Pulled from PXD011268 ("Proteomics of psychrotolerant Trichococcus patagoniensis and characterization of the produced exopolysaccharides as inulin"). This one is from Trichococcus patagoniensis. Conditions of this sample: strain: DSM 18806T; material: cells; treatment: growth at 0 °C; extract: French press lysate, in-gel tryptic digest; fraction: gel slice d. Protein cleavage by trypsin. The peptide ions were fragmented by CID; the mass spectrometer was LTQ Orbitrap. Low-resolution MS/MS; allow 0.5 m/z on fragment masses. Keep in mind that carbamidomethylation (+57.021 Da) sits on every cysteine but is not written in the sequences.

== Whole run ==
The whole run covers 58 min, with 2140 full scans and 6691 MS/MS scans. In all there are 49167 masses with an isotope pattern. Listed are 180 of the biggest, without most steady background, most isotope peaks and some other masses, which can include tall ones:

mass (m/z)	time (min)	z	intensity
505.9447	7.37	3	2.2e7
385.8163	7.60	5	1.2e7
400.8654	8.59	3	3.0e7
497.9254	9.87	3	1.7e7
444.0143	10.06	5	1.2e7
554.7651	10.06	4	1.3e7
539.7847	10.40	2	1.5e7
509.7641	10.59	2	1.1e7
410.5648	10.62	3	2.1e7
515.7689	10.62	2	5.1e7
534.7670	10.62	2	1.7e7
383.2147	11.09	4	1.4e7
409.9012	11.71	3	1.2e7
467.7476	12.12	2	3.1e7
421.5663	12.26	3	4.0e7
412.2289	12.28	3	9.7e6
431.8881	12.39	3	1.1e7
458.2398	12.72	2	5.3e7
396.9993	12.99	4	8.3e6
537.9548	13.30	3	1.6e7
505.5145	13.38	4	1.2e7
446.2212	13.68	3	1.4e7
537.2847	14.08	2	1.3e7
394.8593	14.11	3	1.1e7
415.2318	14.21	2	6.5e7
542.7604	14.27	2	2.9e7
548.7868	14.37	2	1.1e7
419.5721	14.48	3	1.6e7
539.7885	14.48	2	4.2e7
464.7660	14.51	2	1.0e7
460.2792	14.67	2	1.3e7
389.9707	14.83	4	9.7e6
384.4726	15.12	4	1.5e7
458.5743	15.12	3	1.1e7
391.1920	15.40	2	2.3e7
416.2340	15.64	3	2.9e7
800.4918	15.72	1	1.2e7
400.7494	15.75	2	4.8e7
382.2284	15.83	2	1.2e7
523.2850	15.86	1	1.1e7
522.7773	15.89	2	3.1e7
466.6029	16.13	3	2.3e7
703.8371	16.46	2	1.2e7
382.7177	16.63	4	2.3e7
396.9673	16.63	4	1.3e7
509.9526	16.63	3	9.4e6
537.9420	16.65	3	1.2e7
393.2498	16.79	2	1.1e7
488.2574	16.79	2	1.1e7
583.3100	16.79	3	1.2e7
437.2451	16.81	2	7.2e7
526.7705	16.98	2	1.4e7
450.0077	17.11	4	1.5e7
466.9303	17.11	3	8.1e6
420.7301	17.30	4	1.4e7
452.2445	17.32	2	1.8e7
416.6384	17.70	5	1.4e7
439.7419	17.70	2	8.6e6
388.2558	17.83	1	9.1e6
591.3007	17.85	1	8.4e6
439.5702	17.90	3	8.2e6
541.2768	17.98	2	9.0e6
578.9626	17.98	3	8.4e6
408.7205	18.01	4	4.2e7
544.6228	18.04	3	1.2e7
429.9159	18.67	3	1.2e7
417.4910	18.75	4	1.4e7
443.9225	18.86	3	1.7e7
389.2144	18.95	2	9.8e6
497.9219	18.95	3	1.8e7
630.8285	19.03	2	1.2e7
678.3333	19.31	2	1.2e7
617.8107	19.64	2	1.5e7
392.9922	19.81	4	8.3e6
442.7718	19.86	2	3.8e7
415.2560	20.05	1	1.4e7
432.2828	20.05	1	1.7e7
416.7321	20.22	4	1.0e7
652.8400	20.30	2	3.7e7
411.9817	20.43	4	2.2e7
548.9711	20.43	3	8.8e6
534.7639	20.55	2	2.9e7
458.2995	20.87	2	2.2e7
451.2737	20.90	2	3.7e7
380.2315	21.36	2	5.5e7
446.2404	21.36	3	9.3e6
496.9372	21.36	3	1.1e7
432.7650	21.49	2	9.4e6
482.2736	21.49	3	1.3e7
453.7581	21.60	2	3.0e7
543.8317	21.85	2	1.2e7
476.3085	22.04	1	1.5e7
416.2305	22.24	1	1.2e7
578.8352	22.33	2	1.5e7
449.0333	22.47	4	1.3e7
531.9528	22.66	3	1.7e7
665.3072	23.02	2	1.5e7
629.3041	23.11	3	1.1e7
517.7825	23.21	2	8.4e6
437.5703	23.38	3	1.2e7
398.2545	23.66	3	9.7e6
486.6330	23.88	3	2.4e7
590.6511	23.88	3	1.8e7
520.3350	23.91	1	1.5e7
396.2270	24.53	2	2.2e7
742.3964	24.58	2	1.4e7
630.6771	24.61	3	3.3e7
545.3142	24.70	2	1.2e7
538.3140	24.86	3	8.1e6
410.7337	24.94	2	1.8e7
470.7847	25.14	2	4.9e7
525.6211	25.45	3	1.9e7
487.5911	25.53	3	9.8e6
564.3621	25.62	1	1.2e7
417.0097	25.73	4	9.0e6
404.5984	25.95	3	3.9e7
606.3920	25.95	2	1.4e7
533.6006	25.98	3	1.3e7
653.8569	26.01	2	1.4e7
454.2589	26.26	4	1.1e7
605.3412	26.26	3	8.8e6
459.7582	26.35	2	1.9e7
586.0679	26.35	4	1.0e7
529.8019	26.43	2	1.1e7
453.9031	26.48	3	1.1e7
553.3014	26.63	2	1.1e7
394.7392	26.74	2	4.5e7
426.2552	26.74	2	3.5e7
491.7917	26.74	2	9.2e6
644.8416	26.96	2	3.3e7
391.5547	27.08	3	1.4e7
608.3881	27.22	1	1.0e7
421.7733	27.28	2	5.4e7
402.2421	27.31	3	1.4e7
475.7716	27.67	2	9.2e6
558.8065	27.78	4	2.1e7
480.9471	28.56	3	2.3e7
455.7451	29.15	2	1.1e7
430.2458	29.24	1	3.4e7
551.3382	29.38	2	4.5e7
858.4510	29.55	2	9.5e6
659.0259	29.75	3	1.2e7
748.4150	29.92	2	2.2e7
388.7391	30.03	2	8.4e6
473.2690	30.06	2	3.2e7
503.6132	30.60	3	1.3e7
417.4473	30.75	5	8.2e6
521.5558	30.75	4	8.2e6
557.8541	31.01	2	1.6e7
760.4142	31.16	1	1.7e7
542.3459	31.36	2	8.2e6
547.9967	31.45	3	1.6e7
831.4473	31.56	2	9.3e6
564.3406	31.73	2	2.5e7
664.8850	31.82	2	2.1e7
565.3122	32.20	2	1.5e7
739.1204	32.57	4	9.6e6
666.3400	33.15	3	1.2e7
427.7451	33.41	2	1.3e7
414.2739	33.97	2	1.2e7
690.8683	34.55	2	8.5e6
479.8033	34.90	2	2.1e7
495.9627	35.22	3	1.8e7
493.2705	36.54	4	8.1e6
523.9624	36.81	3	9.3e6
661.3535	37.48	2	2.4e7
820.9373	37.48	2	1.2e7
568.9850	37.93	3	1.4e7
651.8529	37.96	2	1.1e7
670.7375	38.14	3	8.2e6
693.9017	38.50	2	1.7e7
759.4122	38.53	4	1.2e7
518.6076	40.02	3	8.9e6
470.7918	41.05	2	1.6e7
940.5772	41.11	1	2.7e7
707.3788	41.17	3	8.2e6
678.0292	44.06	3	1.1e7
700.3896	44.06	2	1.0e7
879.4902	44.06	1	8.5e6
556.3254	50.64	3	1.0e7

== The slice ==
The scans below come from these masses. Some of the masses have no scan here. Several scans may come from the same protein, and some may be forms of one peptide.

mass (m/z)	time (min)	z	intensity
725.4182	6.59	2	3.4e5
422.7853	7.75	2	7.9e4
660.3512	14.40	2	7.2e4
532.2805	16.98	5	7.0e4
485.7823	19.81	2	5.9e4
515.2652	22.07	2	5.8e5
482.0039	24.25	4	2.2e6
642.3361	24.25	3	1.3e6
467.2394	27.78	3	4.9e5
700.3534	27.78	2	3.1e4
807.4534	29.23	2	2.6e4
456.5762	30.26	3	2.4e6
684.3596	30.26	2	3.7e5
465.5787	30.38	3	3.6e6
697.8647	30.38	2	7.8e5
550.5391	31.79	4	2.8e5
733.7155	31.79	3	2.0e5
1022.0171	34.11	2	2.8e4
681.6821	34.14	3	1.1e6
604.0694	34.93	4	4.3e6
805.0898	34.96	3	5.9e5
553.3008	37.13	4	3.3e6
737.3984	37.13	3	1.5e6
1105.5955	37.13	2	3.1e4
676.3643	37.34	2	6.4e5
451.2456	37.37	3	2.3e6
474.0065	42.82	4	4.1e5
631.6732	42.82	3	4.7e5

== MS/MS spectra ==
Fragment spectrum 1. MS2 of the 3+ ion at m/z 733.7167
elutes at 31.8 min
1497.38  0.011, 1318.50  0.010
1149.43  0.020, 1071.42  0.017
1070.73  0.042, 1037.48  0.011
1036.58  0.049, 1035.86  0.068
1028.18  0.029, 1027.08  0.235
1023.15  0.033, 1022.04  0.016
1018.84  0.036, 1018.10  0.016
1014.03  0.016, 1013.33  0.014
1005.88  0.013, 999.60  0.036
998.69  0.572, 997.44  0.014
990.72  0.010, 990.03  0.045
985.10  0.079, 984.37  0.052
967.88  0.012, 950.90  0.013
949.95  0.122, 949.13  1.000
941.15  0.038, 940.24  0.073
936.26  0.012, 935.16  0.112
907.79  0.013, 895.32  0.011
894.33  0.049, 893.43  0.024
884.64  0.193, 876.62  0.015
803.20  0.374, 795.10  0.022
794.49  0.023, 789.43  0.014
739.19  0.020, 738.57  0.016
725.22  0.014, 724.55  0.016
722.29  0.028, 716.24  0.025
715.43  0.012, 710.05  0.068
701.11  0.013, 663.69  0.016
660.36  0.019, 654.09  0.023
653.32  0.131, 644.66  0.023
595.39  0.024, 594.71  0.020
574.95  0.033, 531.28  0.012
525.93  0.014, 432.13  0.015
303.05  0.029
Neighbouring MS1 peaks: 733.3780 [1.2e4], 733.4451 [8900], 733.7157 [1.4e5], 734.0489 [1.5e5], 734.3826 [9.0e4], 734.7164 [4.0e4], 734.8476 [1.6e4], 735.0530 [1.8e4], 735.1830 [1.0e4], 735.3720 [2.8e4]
Interpretation: RFIREFNNVELGEYEVGK (very high, 99%)
Source protein: Large ribosomal subunit protein uL3 (rplC, A0A2T5IPA3)
Assignments:
y3	303.05
b10^2	653.32
b11^2	710.05
b13^2	803.20
b14^2	884.64
y8	894.33
y8+i	895.32
b15^2	949.13
b16^2	998.69
b17^2	1027.08

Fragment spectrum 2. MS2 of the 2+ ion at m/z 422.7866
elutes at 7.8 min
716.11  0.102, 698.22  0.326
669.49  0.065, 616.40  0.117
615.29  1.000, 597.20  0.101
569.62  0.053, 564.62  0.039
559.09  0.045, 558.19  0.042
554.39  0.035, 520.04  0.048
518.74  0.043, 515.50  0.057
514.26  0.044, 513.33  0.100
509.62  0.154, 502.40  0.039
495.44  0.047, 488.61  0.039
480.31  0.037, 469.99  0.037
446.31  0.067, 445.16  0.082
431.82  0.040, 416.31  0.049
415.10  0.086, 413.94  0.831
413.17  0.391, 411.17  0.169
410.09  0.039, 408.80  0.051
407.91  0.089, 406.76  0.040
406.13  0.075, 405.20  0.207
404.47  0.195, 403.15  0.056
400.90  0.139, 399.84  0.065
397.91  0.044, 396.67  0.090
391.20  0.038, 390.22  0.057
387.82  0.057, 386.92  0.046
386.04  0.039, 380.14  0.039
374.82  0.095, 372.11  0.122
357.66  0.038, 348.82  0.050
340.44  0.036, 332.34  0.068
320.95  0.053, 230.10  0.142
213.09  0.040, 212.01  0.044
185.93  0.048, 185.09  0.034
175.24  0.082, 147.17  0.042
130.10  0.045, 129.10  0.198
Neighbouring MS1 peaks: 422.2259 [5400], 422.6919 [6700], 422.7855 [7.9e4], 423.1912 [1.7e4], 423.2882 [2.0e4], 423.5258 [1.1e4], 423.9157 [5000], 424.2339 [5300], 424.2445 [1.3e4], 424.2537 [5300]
Interpretation: TKGILGKK (very high, 99%)
Source protein: Large ribosomal subunit protein uL3 (rplC, A0A2T5IPA3)
Assignments:
y1-H2O	129.10
y1	147.17
b2-H2O	212.01
b2	230.10
y3	332.34
y7^2 or a4	372.11
p-H2O^2	413.94
y4	445.16
b5	513.33
b5+i	514.26
y6	615.29
y6+i	616.40
b7	698.22

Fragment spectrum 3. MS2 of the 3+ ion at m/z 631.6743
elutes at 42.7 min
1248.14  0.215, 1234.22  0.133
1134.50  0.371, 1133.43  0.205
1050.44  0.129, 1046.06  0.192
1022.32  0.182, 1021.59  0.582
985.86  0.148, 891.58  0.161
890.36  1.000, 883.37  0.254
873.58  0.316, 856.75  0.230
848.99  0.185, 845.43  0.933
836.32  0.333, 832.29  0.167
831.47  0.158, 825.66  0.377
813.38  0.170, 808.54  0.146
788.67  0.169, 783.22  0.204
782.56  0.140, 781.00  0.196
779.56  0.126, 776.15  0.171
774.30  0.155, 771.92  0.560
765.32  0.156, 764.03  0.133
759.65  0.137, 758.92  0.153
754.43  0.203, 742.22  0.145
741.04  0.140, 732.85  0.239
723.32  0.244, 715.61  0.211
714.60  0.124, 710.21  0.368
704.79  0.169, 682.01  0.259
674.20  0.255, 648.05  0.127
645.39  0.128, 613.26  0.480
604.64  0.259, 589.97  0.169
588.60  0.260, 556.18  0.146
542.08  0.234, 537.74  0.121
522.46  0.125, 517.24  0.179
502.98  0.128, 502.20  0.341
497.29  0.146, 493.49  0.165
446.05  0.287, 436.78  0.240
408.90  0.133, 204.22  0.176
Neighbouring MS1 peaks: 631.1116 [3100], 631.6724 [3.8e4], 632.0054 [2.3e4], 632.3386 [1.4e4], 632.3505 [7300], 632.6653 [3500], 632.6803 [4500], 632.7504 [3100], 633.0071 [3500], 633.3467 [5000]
Interpretation: SRLVSMTDMLNKALEGK (very high, 99%)
Source protein: Fructose-bisphosphate aldolase (C8U37_11733, A0A2T5IF45)
Assignments:
y2	204.22
y8^2 or b8-H2O^2	436.78
y4 or b8^2	446.05
y9^2	502.20
y5	517.24
y6	645.39
b6	674.20
y7-NH3	742.22
b14-H2O^2	771.92
b14^2	781.00
y15^2	825.66
b15-H2O^2	836.32
b15^2	845.43
b16^2	873.58
b8	890.36
b9	1021.59
b10	1134.50

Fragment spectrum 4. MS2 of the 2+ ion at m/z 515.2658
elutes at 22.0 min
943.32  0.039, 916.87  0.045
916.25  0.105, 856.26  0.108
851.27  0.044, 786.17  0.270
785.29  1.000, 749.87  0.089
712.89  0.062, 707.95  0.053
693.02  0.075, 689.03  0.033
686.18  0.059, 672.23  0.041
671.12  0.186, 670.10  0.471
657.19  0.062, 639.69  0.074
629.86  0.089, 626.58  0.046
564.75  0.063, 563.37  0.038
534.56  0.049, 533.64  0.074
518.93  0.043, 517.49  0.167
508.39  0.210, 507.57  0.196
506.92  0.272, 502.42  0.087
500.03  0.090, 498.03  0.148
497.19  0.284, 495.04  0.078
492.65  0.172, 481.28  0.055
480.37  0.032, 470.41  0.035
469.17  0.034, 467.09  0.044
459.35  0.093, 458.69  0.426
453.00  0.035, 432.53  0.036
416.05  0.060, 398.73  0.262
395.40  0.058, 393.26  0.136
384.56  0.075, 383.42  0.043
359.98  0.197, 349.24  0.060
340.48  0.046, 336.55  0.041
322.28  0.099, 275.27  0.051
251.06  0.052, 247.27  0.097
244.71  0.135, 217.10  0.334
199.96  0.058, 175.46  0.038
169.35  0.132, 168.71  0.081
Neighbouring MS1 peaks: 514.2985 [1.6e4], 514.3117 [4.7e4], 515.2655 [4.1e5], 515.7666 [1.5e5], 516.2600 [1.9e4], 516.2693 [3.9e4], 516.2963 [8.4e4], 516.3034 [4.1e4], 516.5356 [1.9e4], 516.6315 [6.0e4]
Interpretation: IMDYGKFR (very high, 99%)
Source protein: Translation initiation factor IF-3 (infC, A0A2T5IQY1)
Assignments:
a2	217.10
b3	359.98
y6^2	393.26
y7^2	458.69
a4	495.04
y5	670.10
y5+i	671.12
y6	785.29
y6+i	786.17
y7	916.25

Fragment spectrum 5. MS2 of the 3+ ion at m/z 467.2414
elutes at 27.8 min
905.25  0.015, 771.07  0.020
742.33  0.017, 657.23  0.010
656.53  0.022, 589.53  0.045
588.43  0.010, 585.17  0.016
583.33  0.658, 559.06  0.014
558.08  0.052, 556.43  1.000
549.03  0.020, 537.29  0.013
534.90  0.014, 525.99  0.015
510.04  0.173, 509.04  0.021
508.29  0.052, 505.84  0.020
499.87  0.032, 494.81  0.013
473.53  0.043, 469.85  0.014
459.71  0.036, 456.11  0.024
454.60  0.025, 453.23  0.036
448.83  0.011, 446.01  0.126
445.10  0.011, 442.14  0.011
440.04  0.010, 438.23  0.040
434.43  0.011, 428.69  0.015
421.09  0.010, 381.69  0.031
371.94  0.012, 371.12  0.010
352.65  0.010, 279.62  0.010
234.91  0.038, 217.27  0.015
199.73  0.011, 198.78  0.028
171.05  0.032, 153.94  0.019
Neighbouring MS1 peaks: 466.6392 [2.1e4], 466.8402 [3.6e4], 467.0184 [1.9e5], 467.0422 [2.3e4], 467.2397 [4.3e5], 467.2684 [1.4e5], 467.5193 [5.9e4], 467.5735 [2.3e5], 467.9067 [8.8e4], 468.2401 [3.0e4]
Interpretation: SM[Oxidation]FLM[Dioxidation]LAPKADK (high, 90%)
Source protein: Translation initiation factor IF-3 (infC, A0A2T5IQY1)
Assignments:
b2	234.91
y11^3	438.23
y8^2	453.23
y9^2	510.04
y5	558.08
y5+i	559.06
y10^2	583.33
y11^2	656.53
b6	771.07

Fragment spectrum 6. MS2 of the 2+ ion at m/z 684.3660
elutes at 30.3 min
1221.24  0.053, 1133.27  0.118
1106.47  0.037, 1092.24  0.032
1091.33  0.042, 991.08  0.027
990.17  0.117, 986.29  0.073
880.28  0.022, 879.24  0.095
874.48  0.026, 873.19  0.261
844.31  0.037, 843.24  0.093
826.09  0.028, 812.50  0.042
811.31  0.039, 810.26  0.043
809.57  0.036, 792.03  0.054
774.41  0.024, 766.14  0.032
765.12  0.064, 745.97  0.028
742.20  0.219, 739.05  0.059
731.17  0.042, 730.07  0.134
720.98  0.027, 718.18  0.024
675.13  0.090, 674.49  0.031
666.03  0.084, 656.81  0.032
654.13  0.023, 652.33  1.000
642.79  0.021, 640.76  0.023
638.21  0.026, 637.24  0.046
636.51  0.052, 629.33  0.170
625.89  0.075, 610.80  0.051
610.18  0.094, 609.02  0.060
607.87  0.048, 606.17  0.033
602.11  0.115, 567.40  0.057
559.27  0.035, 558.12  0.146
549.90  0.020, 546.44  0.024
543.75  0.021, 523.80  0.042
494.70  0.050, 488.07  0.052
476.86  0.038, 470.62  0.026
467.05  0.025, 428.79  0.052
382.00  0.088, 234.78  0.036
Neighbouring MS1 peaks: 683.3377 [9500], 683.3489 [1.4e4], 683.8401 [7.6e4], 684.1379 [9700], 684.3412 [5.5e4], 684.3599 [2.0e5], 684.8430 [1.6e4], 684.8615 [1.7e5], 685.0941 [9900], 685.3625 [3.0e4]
Relative to scan 5, this peptide measures about 31.98 Da lighter. The peaks in common include that scan's b2 and y5. Moved by the same mass: scan 5's b6 to 739.05.
Interpretation: SM[Oxidation]FLMLAPKADK (very high, 99%)
Source protein: Translation initiation factor IF-3 (infC, A0A2T5IQY1)
Assignments:
b2	234.78
b3	382.00
a4	467.05
b4-H2O	476.86
y5	558.12
y5+i	559.27
b11-H2O^2	602.11
b5-H2O	607.87
b5	625.89
y6	629.33
p-H2O^2	675.13
b6-H2O	720.98
b6	739.05
y7	742.20
b7-H2O	792.03
b7	810.26
y8	873.19
a8	879.24
y9	986.29
b10	1106.47
y10	1133.27
b11	1221.24

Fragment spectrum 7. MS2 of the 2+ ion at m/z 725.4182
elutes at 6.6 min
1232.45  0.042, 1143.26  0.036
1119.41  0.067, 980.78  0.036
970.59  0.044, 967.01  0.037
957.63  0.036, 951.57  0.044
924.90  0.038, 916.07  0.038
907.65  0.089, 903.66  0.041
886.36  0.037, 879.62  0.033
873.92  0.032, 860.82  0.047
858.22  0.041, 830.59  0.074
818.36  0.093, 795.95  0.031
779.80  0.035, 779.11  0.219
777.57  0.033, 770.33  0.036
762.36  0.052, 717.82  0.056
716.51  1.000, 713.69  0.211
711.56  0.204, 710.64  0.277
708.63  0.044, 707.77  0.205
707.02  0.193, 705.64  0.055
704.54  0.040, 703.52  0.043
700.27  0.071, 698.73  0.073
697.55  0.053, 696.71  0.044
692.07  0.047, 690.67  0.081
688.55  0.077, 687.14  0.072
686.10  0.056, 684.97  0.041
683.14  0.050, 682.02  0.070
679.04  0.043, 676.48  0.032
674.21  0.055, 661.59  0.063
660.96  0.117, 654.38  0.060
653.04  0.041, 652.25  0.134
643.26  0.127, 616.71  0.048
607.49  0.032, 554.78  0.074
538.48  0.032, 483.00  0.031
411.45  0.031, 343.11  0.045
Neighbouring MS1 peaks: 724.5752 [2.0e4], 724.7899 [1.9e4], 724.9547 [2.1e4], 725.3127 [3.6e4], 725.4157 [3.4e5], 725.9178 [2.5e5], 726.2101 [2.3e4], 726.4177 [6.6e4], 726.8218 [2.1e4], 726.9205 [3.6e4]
Interpretation: EVLSNKPAKGHAAK (very high, 99%)
Source protein: Large ribosomal subunit protein uL3 (rplC, A0A2T5IPA3)
Assignments:
y5	483.00
a6 or b13-H2O^2	643.26
y13^2	660.96
y7	682.02
p-H2O^2	716.51
y8	779.11
b12	1232.45

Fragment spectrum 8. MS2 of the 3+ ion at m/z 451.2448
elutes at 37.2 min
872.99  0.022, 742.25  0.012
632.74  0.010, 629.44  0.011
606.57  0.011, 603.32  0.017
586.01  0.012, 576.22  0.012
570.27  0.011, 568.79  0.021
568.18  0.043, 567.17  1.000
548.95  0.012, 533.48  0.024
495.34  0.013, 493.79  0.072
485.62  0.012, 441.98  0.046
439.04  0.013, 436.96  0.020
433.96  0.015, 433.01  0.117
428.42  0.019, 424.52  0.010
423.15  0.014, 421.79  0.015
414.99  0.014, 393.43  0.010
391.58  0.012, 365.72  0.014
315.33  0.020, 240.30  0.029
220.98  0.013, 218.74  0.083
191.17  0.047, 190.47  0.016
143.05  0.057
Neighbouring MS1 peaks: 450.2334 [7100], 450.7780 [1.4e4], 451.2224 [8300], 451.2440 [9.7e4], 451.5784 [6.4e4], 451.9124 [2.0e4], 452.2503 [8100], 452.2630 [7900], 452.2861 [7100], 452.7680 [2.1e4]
Interpretation: SMFLMLAPKADK (very high, 99%)
Source protein: Translation initiation factor IF-3 (infC, A0A2T5IQY1)
Assignments:
b2	218.74
y9^2	493.79
y10^2	567.17

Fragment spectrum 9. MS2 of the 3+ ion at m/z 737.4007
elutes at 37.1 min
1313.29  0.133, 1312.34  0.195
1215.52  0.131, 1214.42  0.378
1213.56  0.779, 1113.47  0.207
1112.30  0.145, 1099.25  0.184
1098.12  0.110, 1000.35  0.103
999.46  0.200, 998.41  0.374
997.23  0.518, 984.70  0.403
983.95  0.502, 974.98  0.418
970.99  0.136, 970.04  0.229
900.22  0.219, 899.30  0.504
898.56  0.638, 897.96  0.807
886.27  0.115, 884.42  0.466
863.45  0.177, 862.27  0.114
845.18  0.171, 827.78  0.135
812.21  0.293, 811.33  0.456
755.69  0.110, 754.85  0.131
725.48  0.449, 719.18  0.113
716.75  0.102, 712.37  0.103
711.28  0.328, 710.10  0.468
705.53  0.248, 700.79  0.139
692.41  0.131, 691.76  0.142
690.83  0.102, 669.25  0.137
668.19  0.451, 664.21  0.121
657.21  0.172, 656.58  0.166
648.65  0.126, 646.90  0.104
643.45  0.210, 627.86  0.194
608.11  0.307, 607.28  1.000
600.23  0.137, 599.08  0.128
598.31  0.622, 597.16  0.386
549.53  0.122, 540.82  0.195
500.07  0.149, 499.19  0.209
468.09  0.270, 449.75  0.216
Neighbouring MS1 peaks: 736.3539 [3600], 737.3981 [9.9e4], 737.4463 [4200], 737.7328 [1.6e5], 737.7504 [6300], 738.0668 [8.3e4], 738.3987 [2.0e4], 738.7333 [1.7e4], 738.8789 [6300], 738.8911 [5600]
Interpretation: VLDRLASELTDVSTIESHPK (very high, 99%)
Source protein: Translation initiation factor IF-3 (infC, A0A2T5IQY1)
Assignments:
y8^2	449.75
y4	468.09
b9^2 or y9^2	499.19
b10-H2O^2	540.82
b10^2	549.53
y5	597.16
b11-H2O^2 or y11-H2O^2	598.31
y11^2 or b11^2	607.28
b12^2	657.21
y12^2	664.21
b6	668.19
b6+i	669.25
b13^2	700.79
y6	710.10
y7	811.33
y7+i	812.21
b8	884.42
y8	898.56
b18-H2O^2	974.98
b18^2	983.95
y9 or b9	997.23
y10	1112.30
y11 or b11	1213.56

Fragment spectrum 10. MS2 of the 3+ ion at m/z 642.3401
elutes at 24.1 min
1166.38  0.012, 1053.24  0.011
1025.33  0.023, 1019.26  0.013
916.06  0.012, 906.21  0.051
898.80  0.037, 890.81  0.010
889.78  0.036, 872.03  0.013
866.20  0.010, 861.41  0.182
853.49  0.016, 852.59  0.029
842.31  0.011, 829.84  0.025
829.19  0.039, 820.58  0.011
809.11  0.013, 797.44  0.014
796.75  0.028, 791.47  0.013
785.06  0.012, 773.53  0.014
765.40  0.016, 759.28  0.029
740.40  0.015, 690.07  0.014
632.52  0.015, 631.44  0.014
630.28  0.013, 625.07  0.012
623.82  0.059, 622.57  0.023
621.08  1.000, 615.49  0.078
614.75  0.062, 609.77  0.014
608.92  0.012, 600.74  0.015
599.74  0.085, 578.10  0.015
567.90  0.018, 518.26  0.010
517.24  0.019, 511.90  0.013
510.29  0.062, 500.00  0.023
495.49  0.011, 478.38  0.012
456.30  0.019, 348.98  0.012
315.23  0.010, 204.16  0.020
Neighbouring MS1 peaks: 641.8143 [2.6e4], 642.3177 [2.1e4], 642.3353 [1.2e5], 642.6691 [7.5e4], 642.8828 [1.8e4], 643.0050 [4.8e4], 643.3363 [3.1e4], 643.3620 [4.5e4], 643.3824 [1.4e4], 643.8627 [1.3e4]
Compared with scan 3, this peptide measures about 32.00 Da heavier. The peaks in common include that scan's y2. Shifted by that mass, divided by the ion's charge: that scan's b14^2 to 796.75, b15^2 to 861.41, b16^2 to 889.78.
Interpretation: SRLVSM[Oxidation]TDM[Oxidation]LNKALEGK (very high, 99%)
Source protein: Fructose-bisphosphate aldolase (C8U37_11733, A0A2T5IF45)
Assignments:
y2	204.16
y9^2	510.29
y7	759.28
b14^2	796.75
b15-H2O^2	852.59
b15^2	861.41
b16^2	889.78
b8	906.21

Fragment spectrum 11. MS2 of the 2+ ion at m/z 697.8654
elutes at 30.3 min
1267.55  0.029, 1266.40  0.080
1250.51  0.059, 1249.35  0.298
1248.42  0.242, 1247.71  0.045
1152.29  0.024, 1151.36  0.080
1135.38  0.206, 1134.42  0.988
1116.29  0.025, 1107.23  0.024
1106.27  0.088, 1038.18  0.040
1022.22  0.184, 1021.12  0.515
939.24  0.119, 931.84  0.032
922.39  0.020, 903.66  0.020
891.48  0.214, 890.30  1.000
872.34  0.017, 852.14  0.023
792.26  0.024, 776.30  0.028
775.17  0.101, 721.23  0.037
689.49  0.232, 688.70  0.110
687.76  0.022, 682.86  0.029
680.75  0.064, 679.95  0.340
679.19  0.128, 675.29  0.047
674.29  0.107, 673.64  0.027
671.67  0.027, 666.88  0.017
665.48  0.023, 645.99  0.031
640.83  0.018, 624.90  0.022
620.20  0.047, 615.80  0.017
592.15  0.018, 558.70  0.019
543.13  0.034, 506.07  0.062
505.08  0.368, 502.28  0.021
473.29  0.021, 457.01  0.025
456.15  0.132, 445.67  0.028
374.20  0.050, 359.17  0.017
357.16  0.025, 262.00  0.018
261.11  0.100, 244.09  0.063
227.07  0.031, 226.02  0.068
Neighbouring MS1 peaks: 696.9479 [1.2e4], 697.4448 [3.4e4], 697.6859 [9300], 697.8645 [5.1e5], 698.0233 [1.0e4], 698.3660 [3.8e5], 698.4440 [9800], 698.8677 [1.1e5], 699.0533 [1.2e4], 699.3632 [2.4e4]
Relative to scan 3, this peptide measures about 498.28 Da lighter. Recurring here: that scan's b6, b8, b9 and b10.
Interpretation: SRLVSMTDMLNK (very high, 99%)
Source protein: Fructose-bisphosphate aldolase (C8U37_11733, A0A2T5IF45)
Assignments:
b2-H2O	226.02
y2	261.11
y3	374.20
b4	456.15
b4+i	457.01
y4	505.08
y4+i	506.07
b5	543.13
y5	620.20
b6	674.29
b6+i	675.29
p-H2O^2	688.70
y6	721.23
b7	775.17
b7+i	776.30
y7	852.14
b8-H2O	872.34
b8	890.30
b8+i	891.48
y8-NH3	922.39
y8	939.24
b9	1021.12
b9+i	1022.22
b10-H2O	1116.29
b10	1134.42
b10+i	1135.38
y10	1151.36
y10+i	1152.29
b11	1248.42

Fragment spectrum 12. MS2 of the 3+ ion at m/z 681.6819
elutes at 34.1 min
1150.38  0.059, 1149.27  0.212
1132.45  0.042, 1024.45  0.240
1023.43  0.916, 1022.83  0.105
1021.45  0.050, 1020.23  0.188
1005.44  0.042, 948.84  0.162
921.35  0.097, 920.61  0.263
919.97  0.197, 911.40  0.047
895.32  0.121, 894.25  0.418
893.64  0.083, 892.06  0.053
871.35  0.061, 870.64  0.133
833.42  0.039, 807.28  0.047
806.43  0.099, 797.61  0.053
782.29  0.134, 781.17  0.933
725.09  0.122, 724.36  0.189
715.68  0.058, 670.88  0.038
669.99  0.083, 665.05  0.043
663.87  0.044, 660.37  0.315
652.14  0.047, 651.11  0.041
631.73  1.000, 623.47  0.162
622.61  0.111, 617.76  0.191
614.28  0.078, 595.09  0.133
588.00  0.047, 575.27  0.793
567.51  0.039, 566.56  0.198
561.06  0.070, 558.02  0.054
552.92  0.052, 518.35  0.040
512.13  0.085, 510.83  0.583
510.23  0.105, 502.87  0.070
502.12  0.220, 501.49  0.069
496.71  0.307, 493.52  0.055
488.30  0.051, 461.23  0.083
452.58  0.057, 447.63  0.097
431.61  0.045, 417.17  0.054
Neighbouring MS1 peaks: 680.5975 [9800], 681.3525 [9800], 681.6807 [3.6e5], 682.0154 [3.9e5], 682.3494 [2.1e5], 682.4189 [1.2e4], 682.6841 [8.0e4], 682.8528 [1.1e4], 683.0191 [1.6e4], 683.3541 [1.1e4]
Compared with scan 1, this peptide measures about 156.10 Da lighter. Shared peaks include scan 1's y8. Moved by the same mass, divided by the ion's charge: scan 1's b10^2 to 575.27 (b9^2 here), b11^2 to 631.73 (b10^2 here), b13^2 to 725.09 (b12^2 here), b14^2 to 806.43 (b13^2 here), b15^2 to 870.64 (b14^2 here).
Interpretation: FIREFNNVELGEYEVGK (very high, 99%)
Source protein: Large ribosomal subunit protein uL3 (rplC, A0A2T5IPA3)
Assignments:
b3	417.17
y8^2	447.63
b7^2	461.23
b8^2	510.83
y9^2	512.13
b9^2	575.27
y5	595.09
b10-H2O^2	622.61
b10^2	631.73
b11^2	660.37
y6	724.36
b12^2	725.09
y7	781.17
y7+i	782.29
b13^2	806.43
b14^2	870.64
y8	894.25
y8+i	895.32
b15^2	920.61
b7	921.35
b16^2 or y16^2	948.84
b8	1020.23
y9	1023.43
y9+i	1024.45
b9	1149.27
b9+i	1150.38

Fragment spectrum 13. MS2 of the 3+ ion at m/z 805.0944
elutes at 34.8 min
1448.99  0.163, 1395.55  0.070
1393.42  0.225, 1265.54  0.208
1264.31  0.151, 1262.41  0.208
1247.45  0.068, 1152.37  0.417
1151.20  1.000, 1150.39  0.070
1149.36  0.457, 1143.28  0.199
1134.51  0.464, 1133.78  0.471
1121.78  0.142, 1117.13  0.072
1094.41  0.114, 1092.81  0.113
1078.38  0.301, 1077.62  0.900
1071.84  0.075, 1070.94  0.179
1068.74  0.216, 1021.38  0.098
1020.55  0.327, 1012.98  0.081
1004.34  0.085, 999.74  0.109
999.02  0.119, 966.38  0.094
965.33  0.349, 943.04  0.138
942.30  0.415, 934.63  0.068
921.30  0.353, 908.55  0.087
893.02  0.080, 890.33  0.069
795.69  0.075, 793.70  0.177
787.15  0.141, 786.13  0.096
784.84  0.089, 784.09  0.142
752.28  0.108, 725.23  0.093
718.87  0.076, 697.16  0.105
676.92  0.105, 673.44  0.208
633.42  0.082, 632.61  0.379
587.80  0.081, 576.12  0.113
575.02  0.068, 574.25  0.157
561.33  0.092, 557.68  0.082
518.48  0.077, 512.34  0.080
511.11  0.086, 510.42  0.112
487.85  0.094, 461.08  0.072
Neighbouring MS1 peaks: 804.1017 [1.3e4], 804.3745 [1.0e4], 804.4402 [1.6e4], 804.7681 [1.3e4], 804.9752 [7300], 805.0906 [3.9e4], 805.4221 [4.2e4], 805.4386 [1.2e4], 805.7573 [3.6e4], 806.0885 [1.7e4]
Relative to scan 12, the neutral mass is about 370.24 Da heavier. Shared peaks include scan 12's b7, b7^2, b8, b9 and b12^2. Shifted by that mass, divided by the ion's charge: that scan's y5 to 965.33 (y8 here), y6 to 1094.41 (y9 here), y7 to 1151.20 (y10 here), y8 to 1264.31 (y11 here), y8^2 to 632.61 (y11^2 here).
Interpretation: FIREFNNVELGEYEVGKEIK (very high, 99%)
Source protein: Large ribosomal subunit protein uL3 (rplC, A0A2T5IPA3)
Assignments:
b7^2	461.08
y5	574.25
y10^2	576.12
y11^2	632.61
y6	673.44
y12^2	697.16
b12^2	725.23
b7	921.30
y16^2	934.63
y8	965.33
y8+i	966.38
y17^2	999.02
b17^2	1012.98
b8	1020.55
b8+i	1021.38
b18^2	1077.62
y9	1094.41
b19^2	1134.51
b9	1149.36
b9+i	1150.39
y10	1151.20
y10+i	1152.37
y11-NH3	1247.45
b10	1262.41
y11	1264.31
y12	1393.42

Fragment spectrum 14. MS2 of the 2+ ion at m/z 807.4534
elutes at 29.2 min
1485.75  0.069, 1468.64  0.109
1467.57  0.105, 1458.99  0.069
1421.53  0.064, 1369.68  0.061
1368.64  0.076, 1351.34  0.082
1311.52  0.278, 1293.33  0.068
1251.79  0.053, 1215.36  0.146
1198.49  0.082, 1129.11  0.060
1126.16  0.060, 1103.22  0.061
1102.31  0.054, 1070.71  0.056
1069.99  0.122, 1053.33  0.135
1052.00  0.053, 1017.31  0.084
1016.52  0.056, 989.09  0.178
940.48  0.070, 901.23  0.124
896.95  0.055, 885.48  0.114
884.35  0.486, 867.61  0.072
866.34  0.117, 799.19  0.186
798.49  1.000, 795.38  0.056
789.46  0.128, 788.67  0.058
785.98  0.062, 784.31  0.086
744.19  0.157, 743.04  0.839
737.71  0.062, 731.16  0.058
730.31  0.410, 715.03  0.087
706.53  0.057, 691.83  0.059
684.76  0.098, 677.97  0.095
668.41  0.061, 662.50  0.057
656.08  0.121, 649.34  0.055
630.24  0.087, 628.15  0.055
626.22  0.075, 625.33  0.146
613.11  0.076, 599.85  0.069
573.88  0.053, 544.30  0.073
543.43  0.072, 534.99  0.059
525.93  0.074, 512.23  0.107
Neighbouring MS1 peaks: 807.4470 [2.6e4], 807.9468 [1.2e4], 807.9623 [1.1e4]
Interpretation: ELRIIGSDGEQLGVK (very high, 99%)
Source protein: Translation initiation factor IF-3 (infC, A0A2T5IQY1)
Assignments:
b4	512.23
y5	544.30
b5	625.33
b5+i	626.22
y6-NH3 or b12^2	656.08
b13^2	684.76
y7	730.31
y7+i	731.16
y14^2	743.04
p-H2O^2	798.49
p-NH3^2	799.19
b8-H2O	866.34
b8	884.35
b8+i	885.48
b10-NH3	1053.33
y11	1102.31
b11	1198.49
y12	1215.36
b12	1311.52
b13	1368.64
b13+i	1369.68
b14	1467.57
b14+i	1468.64

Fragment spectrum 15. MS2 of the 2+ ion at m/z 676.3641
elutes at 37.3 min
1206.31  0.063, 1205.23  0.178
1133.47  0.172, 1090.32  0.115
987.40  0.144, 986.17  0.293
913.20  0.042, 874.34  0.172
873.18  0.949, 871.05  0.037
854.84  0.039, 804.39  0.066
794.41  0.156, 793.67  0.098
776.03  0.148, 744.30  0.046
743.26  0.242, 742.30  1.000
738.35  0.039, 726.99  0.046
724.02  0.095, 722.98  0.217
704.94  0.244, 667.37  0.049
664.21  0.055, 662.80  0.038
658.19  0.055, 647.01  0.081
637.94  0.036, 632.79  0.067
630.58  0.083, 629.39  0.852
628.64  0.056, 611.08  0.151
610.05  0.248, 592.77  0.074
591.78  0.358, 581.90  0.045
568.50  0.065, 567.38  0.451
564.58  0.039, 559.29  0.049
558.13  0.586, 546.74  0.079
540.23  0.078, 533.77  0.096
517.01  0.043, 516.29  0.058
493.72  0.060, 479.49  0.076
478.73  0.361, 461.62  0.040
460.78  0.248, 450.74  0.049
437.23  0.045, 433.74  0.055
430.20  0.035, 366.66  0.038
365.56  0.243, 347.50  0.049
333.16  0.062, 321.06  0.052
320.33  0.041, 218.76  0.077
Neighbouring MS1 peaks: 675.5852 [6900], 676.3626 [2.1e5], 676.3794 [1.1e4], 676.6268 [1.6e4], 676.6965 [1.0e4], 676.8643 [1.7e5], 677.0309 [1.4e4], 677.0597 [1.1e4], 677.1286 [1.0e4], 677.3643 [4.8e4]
Same neutral mass as scan 8, in a different charge state and at about the same time. Shared peaks include scan 8's b2, y9^2 and y10^2.
Interpretation: SMFLMLAPKADK (very high, 99%)
Source protein: Translation initiation factor IF-3 (infC, A0A2T5IQY1)
Assignments:
b2	218.76
y8^2	437.23
y4 or b4-H2O	460.78
y9^2	493.72
y5-H2O	540.23
y5	558.13
y5+i	559.29
y10^2	567.38
b5	610.05
y6	629.39
y6+i	630.58
y11^2	632.79
b6-H2O	704.94
b6	722.98
b6+i	724.02
y7	742.30
y7+i	743.26
b7-H2O	776.03
b7	794.41
y8	873.18
y8+i	874.34
y9	986.17
b10	1090.32
y10	1133.47
b11	1205.23
b11+i	1206.31

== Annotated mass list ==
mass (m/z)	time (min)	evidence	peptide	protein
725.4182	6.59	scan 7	EVLSNKPAKGHAAK	rplC
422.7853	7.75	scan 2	TKGILGKK	rplC
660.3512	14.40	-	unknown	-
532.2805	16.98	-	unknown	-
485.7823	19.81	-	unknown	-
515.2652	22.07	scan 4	IMDYGKFR	infC
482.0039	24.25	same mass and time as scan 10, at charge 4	SRLVSM[Oxidation]TDM[Oxidation]LNKALEGK	Fructose-bisphosphate aldolase (A0A2T5IF45)
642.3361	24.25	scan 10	SRLVSM[Oxidation]TDM[Oxidation]LNKALEGK	Fructose-bisphosphate aldolase (A0A2T5IF45)
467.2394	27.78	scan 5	SM[Oxidation]FLM[Dioxidation]LAPKADK	infC
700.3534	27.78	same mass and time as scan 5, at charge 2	SM[Oxidation]FLM[Dioxidation]LAPKADK	infC
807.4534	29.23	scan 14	ELRIIGSDGEQLGVK	infC
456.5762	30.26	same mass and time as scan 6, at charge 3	SM[Oxidation]FLMLAPKADK	infC
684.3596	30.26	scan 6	SM[Oxidation]FLMLAPKADK	infC
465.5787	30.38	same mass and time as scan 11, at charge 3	SRLVSMTDMLNK	Fructose-bisphosphate aldolase (A0A2T5IF45)
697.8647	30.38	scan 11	SRLVSMTDMLNK	Fructose-bisphosphate aldolase (A0A2T5IF45)
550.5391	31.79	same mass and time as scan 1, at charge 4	RFIREFNNVELGEYEVGK	rplC
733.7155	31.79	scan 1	RFIREFNNVELGEYEVGK	rplC
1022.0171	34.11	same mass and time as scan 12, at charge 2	FIREFNNVELGEYEVGK	rplC
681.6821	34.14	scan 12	FIREFNNVELGEYEVGK	rplC
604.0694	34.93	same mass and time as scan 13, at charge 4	FIREFNNVELGEYEVGKEIK	rplC
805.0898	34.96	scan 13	FIREFNNVELGEYEVGKEIK	rplC
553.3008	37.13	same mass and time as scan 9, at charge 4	VLDRLASELTDVSTIESHPK	infC
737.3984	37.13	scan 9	VLDRLASELTDVSTIESHPK	infC
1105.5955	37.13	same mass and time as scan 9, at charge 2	VLDRLASELTDVSTIESHPK	infC
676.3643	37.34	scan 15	SMFLMLAPKADK	infC
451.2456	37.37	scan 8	SMFLMLAPKADK	infC
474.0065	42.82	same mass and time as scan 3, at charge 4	SRLVSMTDMLNKALEGK	Fructose-bisphosphate aldolase (A0A2T5IF45)
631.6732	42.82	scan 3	SRLVSMTDMLNKALEGK	Fructose-bisphosphate aldolase (A0A2T5IF45)

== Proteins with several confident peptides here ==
- Scans 1, 2, 7, 12 and 13: 5 peptides of Large ribosomal subunit protein uL3 (rplC, A0A2T5IPA3). These scans cover residues 2-9, 58-71 and 78-98 of its 212 residues.
- Scans 3, 10 and 11: 2 peptides of Fructose-bisphosphate aldolase (C8U37_11733, A0A2T5IF45). These scans cover residues 2-18 of its 285 residues.
- Scans 4, 5, 6, 8, 9, 14 and 15: 4 peptides of Translation initiation factor IF-3 (infC, A0A2T5IQY1). These scans cover residues 11-25, 55-62, 132-151 and 156-167 of its 167 residues.